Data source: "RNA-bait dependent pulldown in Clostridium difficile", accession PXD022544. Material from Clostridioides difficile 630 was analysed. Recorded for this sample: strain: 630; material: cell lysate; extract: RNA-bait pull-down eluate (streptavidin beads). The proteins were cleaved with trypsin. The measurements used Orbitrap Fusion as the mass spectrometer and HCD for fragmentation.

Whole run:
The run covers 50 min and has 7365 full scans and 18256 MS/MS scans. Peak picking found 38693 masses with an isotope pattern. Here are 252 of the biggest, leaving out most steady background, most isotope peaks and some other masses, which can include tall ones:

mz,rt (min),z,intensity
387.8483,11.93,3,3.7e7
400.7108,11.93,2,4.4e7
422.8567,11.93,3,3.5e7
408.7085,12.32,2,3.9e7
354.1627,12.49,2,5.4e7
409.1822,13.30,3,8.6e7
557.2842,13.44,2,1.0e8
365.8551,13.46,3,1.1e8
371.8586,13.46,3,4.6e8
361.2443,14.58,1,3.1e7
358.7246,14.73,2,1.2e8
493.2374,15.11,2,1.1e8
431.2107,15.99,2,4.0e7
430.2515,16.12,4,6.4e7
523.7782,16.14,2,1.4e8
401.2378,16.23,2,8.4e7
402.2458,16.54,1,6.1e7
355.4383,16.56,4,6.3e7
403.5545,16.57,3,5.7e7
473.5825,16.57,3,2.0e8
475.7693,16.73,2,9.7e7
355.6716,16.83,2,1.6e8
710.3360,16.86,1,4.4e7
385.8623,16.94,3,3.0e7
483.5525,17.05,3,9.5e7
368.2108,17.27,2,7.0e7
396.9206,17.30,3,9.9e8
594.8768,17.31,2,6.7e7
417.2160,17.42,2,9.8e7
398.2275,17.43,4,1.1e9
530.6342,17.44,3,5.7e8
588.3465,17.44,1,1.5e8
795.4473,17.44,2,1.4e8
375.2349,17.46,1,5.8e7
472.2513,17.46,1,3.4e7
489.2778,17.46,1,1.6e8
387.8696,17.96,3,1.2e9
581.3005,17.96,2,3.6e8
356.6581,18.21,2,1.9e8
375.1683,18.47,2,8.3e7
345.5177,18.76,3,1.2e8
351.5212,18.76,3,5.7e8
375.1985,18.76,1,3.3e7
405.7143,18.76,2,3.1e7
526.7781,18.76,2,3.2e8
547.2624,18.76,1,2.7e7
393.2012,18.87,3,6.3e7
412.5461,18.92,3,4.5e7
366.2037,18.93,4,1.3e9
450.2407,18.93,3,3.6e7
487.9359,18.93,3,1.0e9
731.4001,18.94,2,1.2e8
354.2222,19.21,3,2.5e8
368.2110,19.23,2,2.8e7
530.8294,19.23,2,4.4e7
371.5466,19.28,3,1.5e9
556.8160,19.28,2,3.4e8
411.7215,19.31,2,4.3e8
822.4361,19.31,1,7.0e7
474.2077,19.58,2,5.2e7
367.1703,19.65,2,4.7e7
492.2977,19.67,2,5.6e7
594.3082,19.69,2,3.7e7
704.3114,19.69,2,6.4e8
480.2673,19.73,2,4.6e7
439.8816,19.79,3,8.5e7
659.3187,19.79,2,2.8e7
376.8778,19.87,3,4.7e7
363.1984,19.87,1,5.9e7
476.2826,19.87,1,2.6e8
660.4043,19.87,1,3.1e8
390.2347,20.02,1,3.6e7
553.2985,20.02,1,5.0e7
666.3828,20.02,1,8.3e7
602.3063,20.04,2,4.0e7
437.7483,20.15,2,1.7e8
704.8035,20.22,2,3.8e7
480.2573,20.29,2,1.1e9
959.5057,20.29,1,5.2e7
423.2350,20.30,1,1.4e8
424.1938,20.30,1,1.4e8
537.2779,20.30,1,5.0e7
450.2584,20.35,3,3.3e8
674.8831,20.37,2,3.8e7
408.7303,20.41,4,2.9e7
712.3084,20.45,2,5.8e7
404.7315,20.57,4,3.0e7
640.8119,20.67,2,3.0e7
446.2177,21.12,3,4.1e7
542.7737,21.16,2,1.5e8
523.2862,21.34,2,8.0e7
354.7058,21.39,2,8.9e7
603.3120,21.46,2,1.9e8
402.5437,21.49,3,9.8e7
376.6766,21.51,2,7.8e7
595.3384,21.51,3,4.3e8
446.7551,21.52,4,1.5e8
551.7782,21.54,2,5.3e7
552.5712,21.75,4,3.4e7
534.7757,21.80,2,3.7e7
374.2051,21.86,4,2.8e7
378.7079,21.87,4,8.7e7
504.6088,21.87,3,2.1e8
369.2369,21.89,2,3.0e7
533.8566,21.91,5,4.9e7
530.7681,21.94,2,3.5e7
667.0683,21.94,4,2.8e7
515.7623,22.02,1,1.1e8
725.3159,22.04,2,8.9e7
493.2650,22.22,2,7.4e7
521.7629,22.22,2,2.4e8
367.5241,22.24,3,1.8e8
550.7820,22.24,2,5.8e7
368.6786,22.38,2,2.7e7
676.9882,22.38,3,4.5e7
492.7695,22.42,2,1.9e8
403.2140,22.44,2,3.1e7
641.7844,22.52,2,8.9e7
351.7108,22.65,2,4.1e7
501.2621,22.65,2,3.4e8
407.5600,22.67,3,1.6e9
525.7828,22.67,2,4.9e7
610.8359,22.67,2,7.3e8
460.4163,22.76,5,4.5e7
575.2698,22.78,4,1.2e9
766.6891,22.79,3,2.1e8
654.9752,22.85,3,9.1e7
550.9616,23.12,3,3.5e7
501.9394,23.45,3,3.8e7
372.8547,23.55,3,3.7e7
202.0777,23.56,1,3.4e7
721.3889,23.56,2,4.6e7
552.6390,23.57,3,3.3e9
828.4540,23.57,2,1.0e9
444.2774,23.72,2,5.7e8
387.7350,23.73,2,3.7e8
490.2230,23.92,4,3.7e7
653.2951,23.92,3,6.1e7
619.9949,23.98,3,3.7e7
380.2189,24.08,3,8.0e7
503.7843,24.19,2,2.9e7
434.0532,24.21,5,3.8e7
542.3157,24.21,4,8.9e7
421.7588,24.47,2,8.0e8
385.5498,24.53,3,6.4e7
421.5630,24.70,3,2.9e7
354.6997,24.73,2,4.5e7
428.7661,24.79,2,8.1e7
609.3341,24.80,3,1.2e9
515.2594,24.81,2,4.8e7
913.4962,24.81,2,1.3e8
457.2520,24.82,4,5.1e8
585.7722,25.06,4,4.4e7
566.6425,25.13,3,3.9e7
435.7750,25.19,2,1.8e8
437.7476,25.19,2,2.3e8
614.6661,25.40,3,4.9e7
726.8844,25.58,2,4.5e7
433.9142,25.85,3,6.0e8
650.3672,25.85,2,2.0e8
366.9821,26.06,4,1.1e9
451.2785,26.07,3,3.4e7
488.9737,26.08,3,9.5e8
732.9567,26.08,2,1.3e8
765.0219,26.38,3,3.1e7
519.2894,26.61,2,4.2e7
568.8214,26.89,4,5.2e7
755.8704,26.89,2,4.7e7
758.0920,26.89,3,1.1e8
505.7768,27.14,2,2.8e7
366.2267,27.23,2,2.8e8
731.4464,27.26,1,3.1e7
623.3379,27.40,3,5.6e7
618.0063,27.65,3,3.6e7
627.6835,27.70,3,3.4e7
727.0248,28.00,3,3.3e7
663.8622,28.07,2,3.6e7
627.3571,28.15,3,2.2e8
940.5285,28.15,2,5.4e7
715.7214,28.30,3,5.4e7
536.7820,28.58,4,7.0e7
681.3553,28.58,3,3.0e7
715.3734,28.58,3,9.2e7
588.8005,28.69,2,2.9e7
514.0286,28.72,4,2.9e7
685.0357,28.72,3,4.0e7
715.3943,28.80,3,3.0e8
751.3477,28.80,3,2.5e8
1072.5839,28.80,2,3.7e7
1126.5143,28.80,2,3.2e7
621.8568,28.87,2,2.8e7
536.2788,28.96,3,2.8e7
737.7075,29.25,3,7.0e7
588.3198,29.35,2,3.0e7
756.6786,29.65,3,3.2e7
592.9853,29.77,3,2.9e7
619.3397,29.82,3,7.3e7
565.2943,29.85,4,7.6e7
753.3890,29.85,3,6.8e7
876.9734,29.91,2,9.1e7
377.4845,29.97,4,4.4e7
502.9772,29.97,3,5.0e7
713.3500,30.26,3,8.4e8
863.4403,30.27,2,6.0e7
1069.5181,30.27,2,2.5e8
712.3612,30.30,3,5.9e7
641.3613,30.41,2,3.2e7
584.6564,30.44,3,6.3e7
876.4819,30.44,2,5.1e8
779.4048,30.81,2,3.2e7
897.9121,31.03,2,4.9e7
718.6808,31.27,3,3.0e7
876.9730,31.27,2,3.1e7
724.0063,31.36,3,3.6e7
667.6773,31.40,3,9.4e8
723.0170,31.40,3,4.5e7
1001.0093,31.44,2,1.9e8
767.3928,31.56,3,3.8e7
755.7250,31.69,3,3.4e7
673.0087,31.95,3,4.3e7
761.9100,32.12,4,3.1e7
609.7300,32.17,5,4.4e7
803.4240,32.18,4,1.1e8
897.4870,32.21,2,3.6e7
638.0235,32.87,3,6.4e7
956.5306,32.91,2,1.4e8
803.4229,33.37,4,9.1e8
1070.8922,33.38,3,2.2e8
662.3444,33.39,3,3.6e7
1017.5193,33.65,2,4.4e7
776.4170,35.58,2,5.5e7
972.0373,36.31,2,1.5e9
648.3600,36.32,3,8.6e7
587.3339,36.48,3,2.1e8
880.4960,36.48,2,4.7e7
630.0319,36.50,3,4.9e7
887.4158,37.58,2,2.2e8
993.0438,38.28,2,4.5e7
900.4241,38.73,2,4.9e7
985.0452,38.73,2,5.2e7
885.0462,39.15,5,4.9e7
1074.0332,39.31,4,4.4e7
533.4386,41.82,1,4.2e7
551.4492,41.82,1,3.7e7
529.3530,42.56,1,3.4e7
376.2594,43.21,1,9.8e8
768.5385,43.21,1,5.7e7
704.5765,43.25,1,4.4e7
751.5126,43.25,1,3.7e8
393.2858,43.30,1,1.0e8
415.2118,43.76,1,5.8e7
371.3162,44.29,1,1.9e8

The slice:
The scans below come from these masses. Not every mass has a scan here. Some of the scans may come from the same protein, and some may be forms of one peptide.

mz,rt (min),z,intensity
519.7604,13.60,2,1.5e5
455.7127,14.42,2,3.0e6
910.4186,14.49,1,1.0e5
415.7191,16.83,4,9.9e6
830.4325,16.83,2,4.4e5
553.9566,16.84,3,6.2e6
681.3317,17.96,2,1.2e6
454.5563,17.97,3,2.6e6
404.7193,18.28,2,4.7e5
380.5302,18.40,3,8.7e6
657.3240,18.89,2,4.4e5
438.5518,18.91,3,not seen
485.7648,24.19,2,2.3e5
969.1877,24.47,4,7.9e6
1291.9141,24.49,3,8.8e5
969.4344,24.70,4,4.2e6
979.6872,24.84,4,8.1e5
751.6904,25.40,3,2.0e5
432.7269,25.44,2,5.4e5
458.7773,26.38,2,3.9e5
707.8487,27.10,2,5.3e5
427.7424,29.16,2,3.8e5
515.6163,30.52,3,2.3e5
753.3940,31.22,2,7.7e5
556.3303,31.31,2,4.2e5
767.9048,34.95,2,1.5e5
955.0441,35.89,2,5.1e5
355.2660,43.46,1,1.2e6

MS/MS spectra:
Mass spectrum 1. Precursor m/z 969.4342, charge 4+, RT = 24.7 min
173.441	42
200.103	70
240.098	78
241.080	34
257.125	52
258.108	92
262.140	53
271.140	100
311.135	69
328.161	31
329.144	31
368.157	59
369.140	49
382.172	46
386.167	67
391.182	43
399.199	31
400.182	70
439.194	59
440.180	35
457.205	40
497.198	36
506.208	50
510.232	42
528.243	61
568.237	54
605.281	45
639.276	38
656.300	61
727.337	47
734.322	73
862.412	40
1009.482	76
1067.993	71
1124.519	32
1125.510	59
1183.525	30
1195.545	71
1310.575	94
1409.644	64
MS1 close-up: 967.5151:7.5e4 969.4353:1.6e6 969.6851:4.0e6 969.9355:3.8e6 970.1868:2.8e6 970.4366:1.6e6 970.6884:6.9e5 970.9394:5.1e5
Candidate peptides: {"AAQEQQAAQGAEQAQDN[+0.9840]GPKDDNVVDADFKEVDEDK": "very likely"}
Peak labels:
  200.103 int AQ
  240.098 int QE-H2O
  257.125 int QQ
  258.108 int QE
  262.140 y2
  271.140 b3
  311.135 int AQE-H2O
  328.161 int QQA
  329.144 int AQE
  368.157 int QEQ-H2O
  382.172 b4-H2O
  386.167 int QEQ
  391.182 y3
  399.199 int QQAA
  400.182 b4
  457.205 int AQEQ
  506.208 y4
  510.232 b5-H2O
  528.243 b5
  605.281 y5
  639.276 b6-NH3
  656.300 b6
  727.337 b7
  734.322 y6
  862.412 y7
  1009.482 y8
  1067.993 y19²⁺
  1124.519 y9
  1125.510 y20²⁺
  1183.525 b12
  1195.545 y10
  1310.575 y11
  1409.644 y12

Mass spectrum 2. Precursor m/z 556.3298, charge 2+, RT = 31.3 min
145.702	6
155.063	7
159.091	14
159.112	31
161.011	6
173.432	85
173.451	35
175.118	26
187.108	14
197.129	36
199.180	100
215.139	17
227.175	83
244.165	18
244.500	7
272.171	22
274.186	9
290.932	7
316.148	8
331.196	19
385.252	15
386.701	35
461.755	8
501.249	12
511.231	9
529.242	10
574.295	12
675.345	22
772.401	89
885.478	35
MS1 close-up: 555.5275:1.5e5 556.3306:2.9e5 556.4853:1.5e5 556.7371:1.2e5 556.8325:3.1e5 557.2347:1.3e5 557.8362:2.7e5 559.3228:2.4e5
Candidate peptides: {"IIIPTGWSPK": "near certain"}
Peak labels:
  159.091 immonium W
  199.180 a2
  227.175 b2
  244.165 y2
  331.196 y3
  386.701 y7²⁺
  529.242 int PTGWS
  574.295 y5
  675.345 y6
  772.401 y7
  885.478 y8

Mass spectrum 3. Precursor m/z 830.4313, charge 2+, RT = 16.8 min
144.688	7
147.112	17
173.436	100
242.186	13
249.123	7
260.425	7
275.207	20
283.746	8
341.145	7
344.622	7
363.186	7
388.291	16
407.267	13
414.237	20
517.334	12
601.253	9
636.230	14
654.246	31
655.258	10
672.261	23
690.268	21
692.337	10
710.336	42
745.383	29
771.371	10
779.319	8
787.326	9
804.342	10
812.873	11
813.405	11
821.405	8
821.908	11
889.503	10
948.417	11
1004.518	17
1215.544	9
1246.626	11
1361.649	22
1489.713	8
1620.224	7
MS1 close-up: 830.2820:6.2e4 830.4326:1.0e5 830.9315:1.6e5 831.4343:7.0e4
Candidate peptides: {"AVKDNQDATAEELKK": "near certain"}
Peak labels:
  147.112 y1
  275.207 y2
  388.291 y3
  414.237 b4
  517.334 y4
  745.383 y13²⁺
  771.371 b7
  821.908 prec-NH3²⁺
  889.503 y8
  1004.518 y9
  1246.626 y11
  1361.649 y12

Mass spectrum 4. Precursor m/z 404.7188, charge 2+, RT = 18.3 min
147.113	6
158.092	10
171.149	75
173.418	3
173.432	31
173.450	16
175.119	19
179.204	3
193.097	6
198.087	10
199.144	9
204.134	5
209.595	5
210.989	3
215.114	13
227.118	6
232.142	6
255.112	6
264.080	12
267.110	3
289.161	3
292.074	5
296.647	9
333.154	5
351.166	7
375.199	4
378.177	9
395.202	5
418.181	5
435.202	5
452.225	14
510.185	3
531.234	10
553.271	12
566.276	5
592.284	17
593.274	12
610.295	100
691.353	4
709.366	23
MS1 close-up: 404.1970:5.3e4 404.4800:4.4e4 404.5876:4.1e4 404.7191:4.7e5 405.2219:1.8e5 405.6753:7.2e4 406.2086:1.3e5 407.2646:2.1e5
Candidate peptides: {"VVGTGYGR": "near certain"}
Peak labels:
  158.092 y1-NH3
  171.149 a2
  175.119 y1
  199.144 b2
  215.114 y2-NH3
  232.142 y2
  296.647 y6-H2O²⁺
  378.177 y3-NH3
  395.202 y3
  435.202 y4-NH3
  452.225 y4
  553.271 y5
  592.284 y6-H2O
  593.274 y6-NH3
  610.295 y6
  691.353 y7-H2O
  709.366 y7

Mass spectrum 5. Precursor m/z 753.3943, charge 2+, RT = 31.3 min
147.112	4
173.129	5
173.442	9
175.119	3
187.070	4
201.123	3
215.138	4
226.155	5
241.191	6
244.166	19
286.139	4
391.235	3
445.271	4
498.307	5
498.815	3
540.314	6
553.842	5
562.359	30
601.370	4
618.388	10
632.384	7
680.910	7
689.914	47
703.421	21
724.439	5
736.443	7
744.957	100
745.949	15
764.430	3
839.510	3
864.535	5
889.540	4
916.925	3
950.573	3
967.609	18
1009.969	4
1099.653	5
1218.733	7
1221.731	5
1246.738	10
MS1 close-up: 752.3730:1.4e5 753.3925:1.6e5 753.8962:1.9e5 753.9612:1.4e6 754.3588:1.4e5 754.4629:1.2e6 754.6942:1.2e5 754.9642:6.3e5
Candidate peptides: {"GEVIDEVAFTGGLAK": "very likely"}
Peak labels:
  147.112 y1
  187.070 b2
  201.123 y2-NH3
  286.139 b3
  445.271 y5
  764.430 y8

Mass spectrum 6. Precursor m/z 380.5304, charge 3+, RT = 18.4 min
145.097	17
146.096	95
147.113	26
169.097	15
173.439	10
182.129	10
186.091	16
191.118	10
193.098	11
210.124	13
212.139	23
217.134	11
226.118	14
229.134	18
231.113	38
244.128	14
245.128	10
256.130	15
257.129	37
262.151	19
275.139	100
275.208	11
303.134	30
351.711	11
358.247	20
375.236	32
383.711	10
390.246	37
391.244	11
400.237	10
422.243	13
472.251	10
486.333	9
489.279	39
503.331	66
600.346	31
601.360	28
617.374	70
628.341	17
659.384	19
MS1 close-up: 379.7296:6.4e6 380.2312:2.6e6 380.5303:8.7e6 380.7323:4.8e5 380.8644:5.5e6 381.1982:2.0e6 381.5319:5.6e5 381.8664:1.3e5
Candidate peptides: no peptide assigned

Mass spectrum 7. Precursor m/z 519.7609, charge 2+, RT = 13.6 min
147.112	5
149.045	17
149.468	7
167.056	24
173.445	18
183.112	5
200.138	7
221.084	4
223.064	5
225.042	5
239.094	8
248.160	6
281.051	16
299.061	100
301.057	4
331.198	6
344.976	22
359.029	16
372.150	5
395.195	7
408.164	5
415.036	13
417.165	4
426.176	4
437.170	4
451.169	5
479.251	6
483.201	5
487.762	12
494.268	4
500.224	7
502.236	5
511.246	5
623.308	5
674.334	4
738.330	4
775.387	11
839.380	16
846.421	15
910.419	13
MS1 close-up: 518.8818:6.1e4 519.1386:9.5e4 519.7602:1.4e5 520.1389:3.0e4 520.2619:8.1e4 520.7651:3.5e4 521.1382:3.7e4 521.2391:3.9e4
Candidate peptides: {"KATDEVM[+15.9949]TK": "near certain"}
Peak labels:
  147.112 y1
  183.112 b2-NH3
  200.138 b2
  248.160 y2
  331.198 y3-CH4SO
  395.195 y3
  487.762 prec-CH4SO²⁺
  494.268 y4
  511.246 prec-NH3²⁺
  623.308 y5
  674.334 y6-CH4SO
  738.330 y6
  775.387 y7-CH4SO
  839.380 y7
  846.421 y8-CH4SO
  910.419 y8

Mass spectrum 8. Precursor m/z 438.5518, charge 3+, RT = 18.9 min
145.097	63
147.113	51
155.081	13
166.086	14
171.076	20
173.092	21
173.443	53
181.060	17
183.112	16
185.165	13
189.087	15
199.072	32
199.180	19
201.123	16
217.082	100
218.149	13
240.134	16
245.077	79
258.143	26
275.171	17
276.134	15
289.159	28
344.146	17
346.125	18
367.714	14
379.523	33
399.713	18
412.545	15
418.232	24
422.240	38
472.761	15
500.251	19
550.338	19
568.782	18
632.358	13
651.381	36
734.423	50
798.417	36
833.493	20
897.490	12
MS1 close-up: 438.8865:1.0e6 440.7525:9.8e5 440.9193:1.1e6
Candidate peptides: {"ATDEVM[+15.9949]TKFQK": "near certain"}
Peak labels:
  145.097 a2
  147.113 y1
  155.081 b2-H2O
  173.092 b2
  258.143 y2-NH3
  275.171 y2
  344.146 int DEV
  346.125 int TDE
  367.714 y6-CH4SO²⁺
  399.713 y6²⁺
  422.240 y3
  550.338 y4
  651.381 y5
  734.423 y6-CH4SO
  798.417 y6
  833.493 y7-CH4SO
  897.490 y7

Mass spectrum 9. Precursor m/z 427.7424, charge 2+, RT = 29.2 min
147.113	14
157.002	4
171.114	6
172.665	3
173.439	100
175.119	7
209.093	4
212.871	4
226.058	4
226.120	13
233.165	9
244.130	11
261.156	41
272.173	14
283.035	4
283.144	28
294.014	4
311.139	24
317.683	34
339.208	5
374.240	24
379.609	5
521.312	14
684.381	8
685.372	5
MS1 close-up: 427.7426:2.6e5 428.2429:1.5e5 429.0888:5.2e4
Candidate peptides: {"GIYFLNK": "very likely"}
Peak labels:
  147.113 y1
  171.114 b2
  244.130 y2-NH3
  261.156 y2
  374.240 y3
  521.312 y4
  684.381 y5

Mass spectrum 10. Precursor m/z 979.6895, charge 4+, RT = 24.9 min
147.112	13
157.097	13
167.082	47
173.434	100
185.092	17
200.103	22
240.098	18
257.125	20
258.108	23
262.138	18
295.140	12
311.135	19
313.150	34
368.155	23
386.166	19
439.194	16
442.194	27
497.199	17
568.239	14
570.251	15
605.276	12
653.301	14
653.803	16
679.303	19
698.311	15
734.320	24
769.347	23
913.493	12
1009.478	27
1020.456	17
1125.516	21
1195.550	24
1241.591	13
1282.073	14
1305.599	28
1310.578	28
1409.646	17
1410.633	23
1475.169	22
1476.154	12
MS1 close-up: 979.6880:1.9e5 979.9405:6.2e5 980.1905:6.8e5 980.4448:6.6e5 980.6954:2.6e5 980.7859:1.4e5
Candidate peptides: {"[+42.0106]-AAQEQQAAQGAEQAQDNGPKDDNVVDADFKEVDEDK": "toss-up"}
Peak labels:
  147.112 y1
  157.097 a2
  167.082 b2-H2O
  185.092 b2
  200.103 int AQ
  240.098 int QE-H2O
  257.125 int QQ
  258.108 int QE
  262.138 y2
  295.140 b3-H2O
  313.150 b3
  368.155 int QEQ-H2O
  386.166 int QEQ
  442.194 b4
  570.251 b5
  605.276 y5
  698.311 b6
  734.320 y6
  769.347 b7
  1009.478 y8
  1195.550 y10
  1282.073 y23²⁺
  1310.578 y11
  1409.646 y12
  1410.633 y25²⁺

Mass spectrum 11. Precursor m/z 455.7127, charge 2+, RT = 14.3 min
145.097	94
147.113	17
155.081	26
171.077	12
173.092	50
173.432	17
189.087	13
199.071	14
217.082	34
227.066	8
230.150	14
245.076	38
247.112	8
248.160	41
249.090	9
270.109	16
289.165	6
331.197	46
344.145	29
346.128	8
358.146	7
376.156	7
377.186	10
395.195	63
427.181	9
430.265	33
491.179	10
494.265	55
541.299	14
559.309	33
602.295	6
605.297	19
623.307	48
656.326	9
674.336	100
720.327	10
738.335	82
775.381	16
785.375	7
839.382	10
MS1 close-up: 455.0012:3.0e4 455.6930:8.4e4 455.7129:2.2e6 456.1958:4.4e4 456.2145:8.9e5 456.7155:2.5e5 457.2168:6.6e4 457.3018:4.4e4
Against scan 7, this peptide measures about 128.10 Da lighter. Recurring here: that scan's y1, y2, y3, y4, y5, y6 and y7.
Candidate peptides: {"ATDEVM[+15.9949]TK": "near certain"}
Peak labels:
  145.097 a2
  147.113 y1
  155.081 b2-H2O
  173.092 b2
  189.087 int TD-CO
  199.071 int TD-H2O
  217.082 int TD
  227.066 int DE-H2O
  230.150 y2-H2O
  245.076 int DE
  247.112 int VM[+15.9949]
  248.160 y2
  249.090 int M[+15.9949]T
  270.109 b3-H2O
  331.197 y3-CH4SO
  344.145 int DEV
  358.146 int EVM[+15.9949]-H2O
  376.156 int EVM[+15.9949]
  377.186 y3-H2O
  395.195 y3
  430.265 y4-CH4SO
  491.179 int DEVM[+15.9949]
  494.265 y4
  559.309 y5-CH4SO
  605.297 y5-H2O
  623.307 y5
  674.336 y6-CH4SO
  720.327 y6-H2O
  738.335 y6
  775.381 y7-CH4SO
  839.382 y7

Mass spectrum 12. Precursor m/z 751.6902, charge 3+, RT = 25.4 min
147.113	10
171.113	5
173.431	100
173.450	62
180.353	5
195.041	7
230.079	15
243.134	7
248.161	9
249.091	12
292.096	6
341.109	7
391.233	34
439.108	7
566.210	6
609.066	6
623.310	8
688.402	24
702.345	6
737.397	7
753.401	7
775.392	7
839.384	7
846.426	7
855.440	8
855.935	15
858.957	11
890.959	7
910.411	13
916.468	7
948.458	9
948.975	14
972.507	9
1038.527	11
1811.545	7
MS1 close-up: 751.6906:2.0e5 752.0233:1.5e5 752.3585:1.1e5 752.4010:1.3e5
Relative to scan 7, the neutral mass is about 1214.54 Da heavier. Recurring here: scan 7's y1, y2, y5, y7 and y8.
Candidate peptides: {"DNQDATAEELKKATDEVM[+15.9949]TK": "near certain"}
Peak labels:
  147.113 y1
  230.079 b2
  248.161 y2
  341.109 b3-NH3
  623.310 y5
  839.384 y7
  846.426 y15-H2O²⁺
  855.440 y15²⁺
  855.935 y15²⁺+i
  858.957 y16-CH4SO²⁺
  890.959 y16²⁺
  910.411 y8
  916.468 y17-CH4SO²⁺
  948.458 y17²⁺
  1038.527 y9

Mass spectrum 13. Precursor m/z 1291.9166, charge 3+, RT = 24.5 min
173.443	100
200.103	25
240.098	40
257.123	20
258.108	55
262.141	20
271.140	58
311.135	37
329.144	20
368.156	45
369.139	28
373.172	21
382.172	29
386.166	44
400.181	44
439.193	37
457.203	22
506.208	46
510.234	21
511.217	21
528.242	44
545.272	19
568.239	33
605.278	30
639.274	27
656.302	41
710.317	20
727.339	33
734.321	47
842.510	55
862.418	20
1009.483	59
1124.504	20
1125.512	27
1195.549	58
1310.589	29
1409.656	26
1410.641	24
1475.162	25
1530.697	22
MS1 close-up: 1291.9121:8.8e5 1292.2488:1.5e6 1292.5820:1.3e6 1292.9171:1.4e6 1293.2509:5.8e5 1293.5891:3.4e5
Relative to scan 1, this peptide measures about 0.98 Da lighter. The peaks in common include scan 1's y5, y6, y7, y8, y9, y10, y11 and y12.
Candidate peptides: {"AAQEQQAAQGAEQAQDNGPKDDNVVDADFKEVDEDK": "very likely"}
Peak labels:
  200.103 int AQ
  240.098 int QE-H2O
  257.123 int QQ
  258.108 int QE
  262.141 y2
  271.140 b3
  311.135 int AQE-H2O
  329.144 int AQE
  368.156 int QEQ-H2O
  373.172 y3-H2O
  382.172 b4-H2O
  386.166 int QEQ
  400.181 b4
  457.203 int AQEQ
  506.208 y4
  510.234 b5-H2O
  511.217 b5-NH3
  528.242 b5
  605.278 y5
  639.274 b6-NH3
  656.302 b6
  710.317 b7-NH3
  727.339 b7
  734.321 y6
  862.418 y7
  1009.483 y8
  1124.504 y9
  1125.512 y9+i
  1195.549 y10
  1310.589 y11
  1409.656 y12
  1410.641 y25²⁺

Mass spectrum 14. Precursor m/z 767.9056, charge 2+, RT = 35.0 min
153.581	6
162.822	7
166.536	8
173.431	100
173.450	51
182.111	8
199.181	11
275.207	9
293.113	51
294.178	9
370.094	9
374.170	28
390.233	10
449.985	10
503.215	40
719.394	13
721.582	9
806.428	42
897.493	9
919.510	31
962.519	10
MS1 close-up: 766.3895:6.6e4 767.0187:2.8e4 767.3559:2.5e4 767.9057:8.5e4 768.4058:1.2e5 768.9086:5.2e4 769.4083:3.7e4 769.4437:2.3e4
Candidate peptides: {"[-17.0265]-QVYELLSSEIDKK": "near certain"}
Peak labels:
  275.207 y2
  374.170 b3
  390.233 y3
  503.215 b4
  719.394 y6
  806.428 y7
  919.510 y8

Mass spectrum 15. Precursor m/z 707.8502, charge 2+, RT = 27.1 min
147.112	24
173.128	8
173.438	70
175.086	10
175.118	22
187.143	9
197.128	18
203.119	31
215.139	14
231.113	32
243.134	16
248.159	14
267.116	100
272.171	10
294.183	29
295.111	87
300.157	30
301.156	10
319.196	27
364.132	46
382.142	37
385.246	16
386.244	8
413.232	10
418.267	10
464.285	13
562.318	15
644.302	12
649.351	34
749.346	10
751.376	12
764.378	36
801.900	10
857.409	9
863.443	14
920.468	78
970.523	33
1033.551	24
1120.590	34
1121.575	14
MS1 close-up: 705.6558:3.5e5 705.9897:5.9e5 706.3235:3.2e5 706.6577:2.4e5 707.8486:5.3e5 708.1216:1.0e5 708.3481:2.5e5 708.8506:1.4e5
Candidate peptides: {"M[+15.9949]FSIGVDSGSVATK": "near certain"}
Peak labels:
  147.112 y1
  231.113 b2-CH4SO
  248.159 y2
  267.116 a2
  295.111 b2
  319.196 y3
  364.132 b3-H2O
  382.142 b3
  418.267 y4
  562.318 y6
  649.351 y7
  764.378 y8
  863.443 y9
  920.468 y10
  1033.551 y11
  1120.590 y12

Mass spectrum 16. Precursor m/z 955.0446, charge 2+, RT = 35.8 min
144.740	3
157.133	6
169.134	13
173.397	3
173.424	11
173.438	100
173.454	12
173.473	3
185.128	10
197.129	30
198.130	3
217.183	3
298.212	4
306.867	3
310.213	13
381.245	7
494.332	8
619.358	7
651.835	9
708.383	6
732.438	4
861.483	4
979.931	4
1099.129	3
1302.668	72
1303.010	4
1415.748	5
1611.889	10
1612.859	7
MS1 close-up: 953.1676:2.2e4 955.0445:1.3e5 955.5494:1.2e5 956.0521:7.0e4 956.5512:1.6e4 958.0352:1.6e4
Candidate peptides: {"ALLPVIPSQEELPYAIR": "toss-up"}
Peak labels:
  157.133 a2
  185.128 b2
  298.212 b3
  310.213 int LPV
  494.332 b5
  619.358 y5
  651.835 y11²⁺
  708.383 y12²⁺
  732.438 y6
  861.483 y7
  1302.668 y11
  1415.748 y12
  1611.889 y14

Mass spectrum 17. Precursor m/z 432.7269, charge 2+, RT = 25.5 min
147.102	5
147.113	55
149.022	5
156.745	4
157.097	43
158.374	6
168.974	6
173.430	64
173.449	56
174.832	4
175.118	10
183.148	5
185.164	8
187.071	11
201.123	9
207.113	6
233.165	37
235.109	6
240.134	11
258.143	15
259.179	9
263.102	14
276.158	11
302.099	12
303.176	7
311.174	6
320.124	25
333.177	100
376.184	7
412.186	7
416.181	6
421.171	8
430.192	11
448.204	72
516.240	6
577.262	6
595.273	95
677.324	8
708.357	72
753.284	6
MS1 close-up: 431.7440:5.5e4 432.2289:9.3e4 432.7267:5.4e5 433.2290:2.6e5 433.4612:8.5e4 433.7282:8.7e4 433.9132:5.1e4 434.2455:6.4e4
Candidate peptides: {"GVLFDGEK": "near certain"}
Peak labels:
  147.113 y1
  157.097 b2
  187.071 int GE
  235.109 int FD-CO
  258.143 y2-H2O
  263.102 int FD
  276.158 y2
  302.099 int DGE
  320.124 int FDG
  333.177 y3
  430.192 y4-H2O
  448.204 y4
  577.262 y5-H2O
  595.273 y5
  708.357 y6

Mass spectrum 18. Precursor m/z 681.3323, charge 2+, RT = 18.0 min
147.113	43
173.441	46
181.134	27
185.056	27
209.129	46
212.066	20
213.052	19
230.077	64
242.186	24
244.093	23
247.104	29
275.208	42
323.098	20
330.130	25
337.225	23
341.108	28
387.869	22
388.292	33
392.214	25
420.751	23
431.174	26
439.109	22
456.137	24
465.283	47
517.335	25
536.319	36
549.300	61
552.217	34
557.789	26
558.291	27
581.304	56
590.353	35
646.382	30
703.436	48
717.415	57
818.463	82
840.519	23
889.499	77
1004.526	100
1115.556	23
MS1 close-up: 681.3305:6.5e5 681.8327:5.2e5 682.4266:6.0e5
Against scan 3, the neutral mass is about 298.20 Da lighter. Shared peaks include scan 3's y1, y2, y3, y4, y8 and y9.
Candidate peptides: {"DNQDATAEELKK": "near certain"}
Peak labels:
  147.113 y1
  212.066 b2-H2O
  213.052 b2-NH3
  230.077 b2
  242.186 int LK
  244.093 int QD
  275.208 y2
  330.130 int AEE
  341.108 b3-NH3
  388.292 y3
  431.174 int TAEE
  456.137 b4-NH3
  517.335 y4
  557.789 y10-H2O²⁺
  558.291 y10-H2O²⁺+i
  646.382 y5
  717.415 y6
  818.463 y7
  889.499 y8
  1004.526 y9
  1115.556 y10-NH3

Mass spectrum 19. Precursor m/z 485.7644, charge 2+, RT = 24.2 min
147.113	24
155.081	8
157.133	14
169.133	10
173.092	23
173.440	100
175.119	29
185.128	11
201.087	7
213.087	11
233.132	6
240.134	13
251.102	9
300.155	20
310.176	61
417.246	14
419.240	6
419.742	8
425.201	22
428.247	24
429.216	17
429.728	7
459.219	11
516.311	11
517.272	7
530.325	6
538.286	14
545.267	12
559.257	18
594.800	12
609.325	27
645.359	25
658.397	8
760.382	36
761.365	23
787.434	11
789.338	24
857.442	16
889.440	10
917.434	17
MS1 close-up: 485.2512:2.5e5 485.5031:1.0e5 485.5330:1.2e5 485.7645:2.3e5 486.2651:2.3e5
Candidate peptides: {"LPDEVIER": "near certain"}
Peak labels:
  175.119 y1
  417.246 y3
  429.216 y7²⁺
  516.311 y4
  645.359 y5
  760.382 y6
  857.442 y7

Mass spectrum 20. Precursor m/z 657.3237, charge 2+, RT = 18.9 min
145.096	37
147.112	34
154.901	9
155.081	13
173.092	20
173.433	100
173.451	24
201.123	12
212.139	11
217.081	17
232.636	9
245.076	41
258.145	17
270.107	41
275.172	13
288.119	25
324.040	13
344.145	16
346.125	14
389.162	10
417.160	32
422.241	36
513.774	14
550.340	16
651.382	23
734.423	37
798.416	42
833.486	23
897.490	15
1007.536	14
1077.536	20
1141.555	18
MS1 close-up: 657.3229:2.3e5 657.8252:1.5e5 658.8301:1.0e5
The same neutral mass as scan 8, at another charge and at about the same time. Shared peaks include scan 8's b2, y1, y2, y3, y4, y5, y6 and y7.
Candidate peptides: {"ATDEVM[+15.9949]TKFQK": "near certain"}
Peak labels:
  145.096 a2
  147.112 y1
  155.081 b2-H2O
  173.092 b2
  217.081 int TD
  245.076 int DE
  258.145 y2-NH3
  270.107 b3-H2O
  275.172 y2
  288.119 b3
  344.145 int DEV
  346.125 int TDE
  417.160 b4
  422.241 y3
  513.774 y8²⁺
  550.340 y4
  651.382 y5
  734.423 y6-CH4SO
  798.416 y6
  833.486 y7-CH4SO
  897.490 y7
  1141.555 y9

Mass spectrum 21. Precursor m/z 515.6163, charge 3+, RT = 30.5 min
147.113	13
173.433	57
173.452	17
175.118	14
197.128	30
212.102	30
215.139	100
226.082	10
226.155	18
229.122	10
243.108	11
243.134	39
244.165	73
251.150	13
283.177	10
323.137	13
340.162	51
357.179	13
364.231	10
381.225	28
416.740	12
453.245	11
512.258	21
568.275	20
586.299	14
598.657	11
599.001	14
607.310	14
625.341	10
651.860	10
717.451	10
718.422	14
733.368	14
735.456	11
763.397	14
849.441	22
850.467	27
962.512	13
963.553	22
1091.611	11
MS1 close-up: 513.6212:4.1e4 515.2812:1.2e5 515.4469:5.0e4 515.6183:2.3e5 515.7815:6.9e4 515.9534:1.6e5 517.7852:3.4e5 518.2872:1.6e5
Candidate peptides: {"IEPNQLDQLLHPK": "very likely"}
Peak labels:
  147.113 y1
  212.102 int PN
  215.139 a2
  226.155 y2-H2O
  243.108 int NQ
  243.134 b2
  244.165 y2
  251.150 int LH
  340.162 int PNQ
  357.179 int QLD
  364.231 int LLH
  381.225 y3
  416.740 y7-H2O²⁺
  453.245 int PNQL
  568.275 int PNQLD
  651.860 y11²⁺
  718.422 y6-NH3
  735.456 y6
  850.467 y7
  963.553 y8
  1091.611 y9

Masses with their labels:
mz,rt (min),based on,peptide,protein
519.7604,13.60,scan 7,KATDEVM[+15.9949]TK,dnaK
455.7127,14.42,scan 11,ATDEVM[+15.9949]TK,dnaK
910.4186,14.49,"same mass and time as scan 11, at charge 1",ATDEVM[+15.9949]TK,dnaK
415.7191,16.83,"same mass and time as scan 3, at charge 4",AVKDNQDATAEELKK,dnaK
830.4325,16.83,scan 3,AVKDNQDATAEELKK,dnaK
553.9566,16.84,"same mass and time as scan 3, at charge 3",AVKDNQDATAEELKK,dnaK
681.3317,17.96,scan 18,DNQDATAEELKK,dnaK
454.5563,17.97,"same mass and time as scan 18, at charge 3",DNQDATAEELKK,dnaK
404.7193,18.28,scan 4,VVGTGYGR,CoA enzyme activase (Q186V6)
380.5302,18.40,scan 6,unlabelled,-
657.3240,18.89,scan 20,ATDEVM[+15.9949]TKFQK,dnaK
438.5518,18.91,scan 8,ATDEVM[+15.9949]TKFQK,dnaK
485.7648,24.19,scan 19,LPDEVIER,mutS
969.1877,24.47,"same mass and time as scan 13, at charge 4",AAQEQQAAQGAEQAQDNGPKDDNVVDADFKEVDEDK,dnaK
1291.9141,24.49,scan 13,AAQEQQAAQGAEQAQDNGPKDDNVVDADFKEVDEDK,dnaK
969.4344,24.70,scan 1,AAQEQQAAQGAEQAQDN[+0.9840]GPKDDNVVDADFKEVDEDK,dnaK
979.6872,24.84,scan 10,[+42.0106]-AAQEQQAAQGAEQAQDNGPKDDNVVDADFKEVDEDK (only a guess),"dnaK, if the peptide is right"
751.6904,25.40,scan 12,DNQDATAEELKKATDEVM[+15.9949]TK,dnaK
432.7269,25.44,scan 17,GVLFDGEK,CoA enzyme activase (Q186V6)
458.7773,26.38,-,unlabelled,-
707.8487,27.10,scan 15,M[+15.9949]FSIGVDSGSVATK,CoA enzyme activase (Q186V6)
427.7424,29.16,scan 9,GIYFLNK,CoA enzyme activase (Q186V6)
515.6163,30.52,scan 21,IEPNQLDQLLHPK,ppdK
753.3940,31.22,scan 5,GEVIDEVAFTGGLAK,CoA enzyme activase (Q186V6)
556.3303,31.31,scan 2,IIIPTGWSPK,CoA enzyme activase (Q186V6)
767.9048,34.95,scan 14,[-17.0265]-QVYELLSSEIDKK,CoA enzyme activase (Q186V6)
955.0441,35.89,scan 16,ALLPVIPSQEELPYAIR (only a guess),-
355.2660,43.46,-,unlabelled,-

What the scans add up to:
- Scans 1, 3, 7, 8, 11, 12, 13, 18 and 20: 7 peptides of Chaperone protein DnaK (dnaK, Q182E8). These scans cover residues 546-571 and 580-615 of its 615 residues. Scan 10 may belong here too.
- Scans 2, 4, 5, 9, 14, 15 and 17: 7 peptides of CoA enzyme activase (CD630_17500, Q186V6). These scans cover residues 1-22, 27-36, 41-53, 58-65, 84-90 and 201-215 of its 251 residues.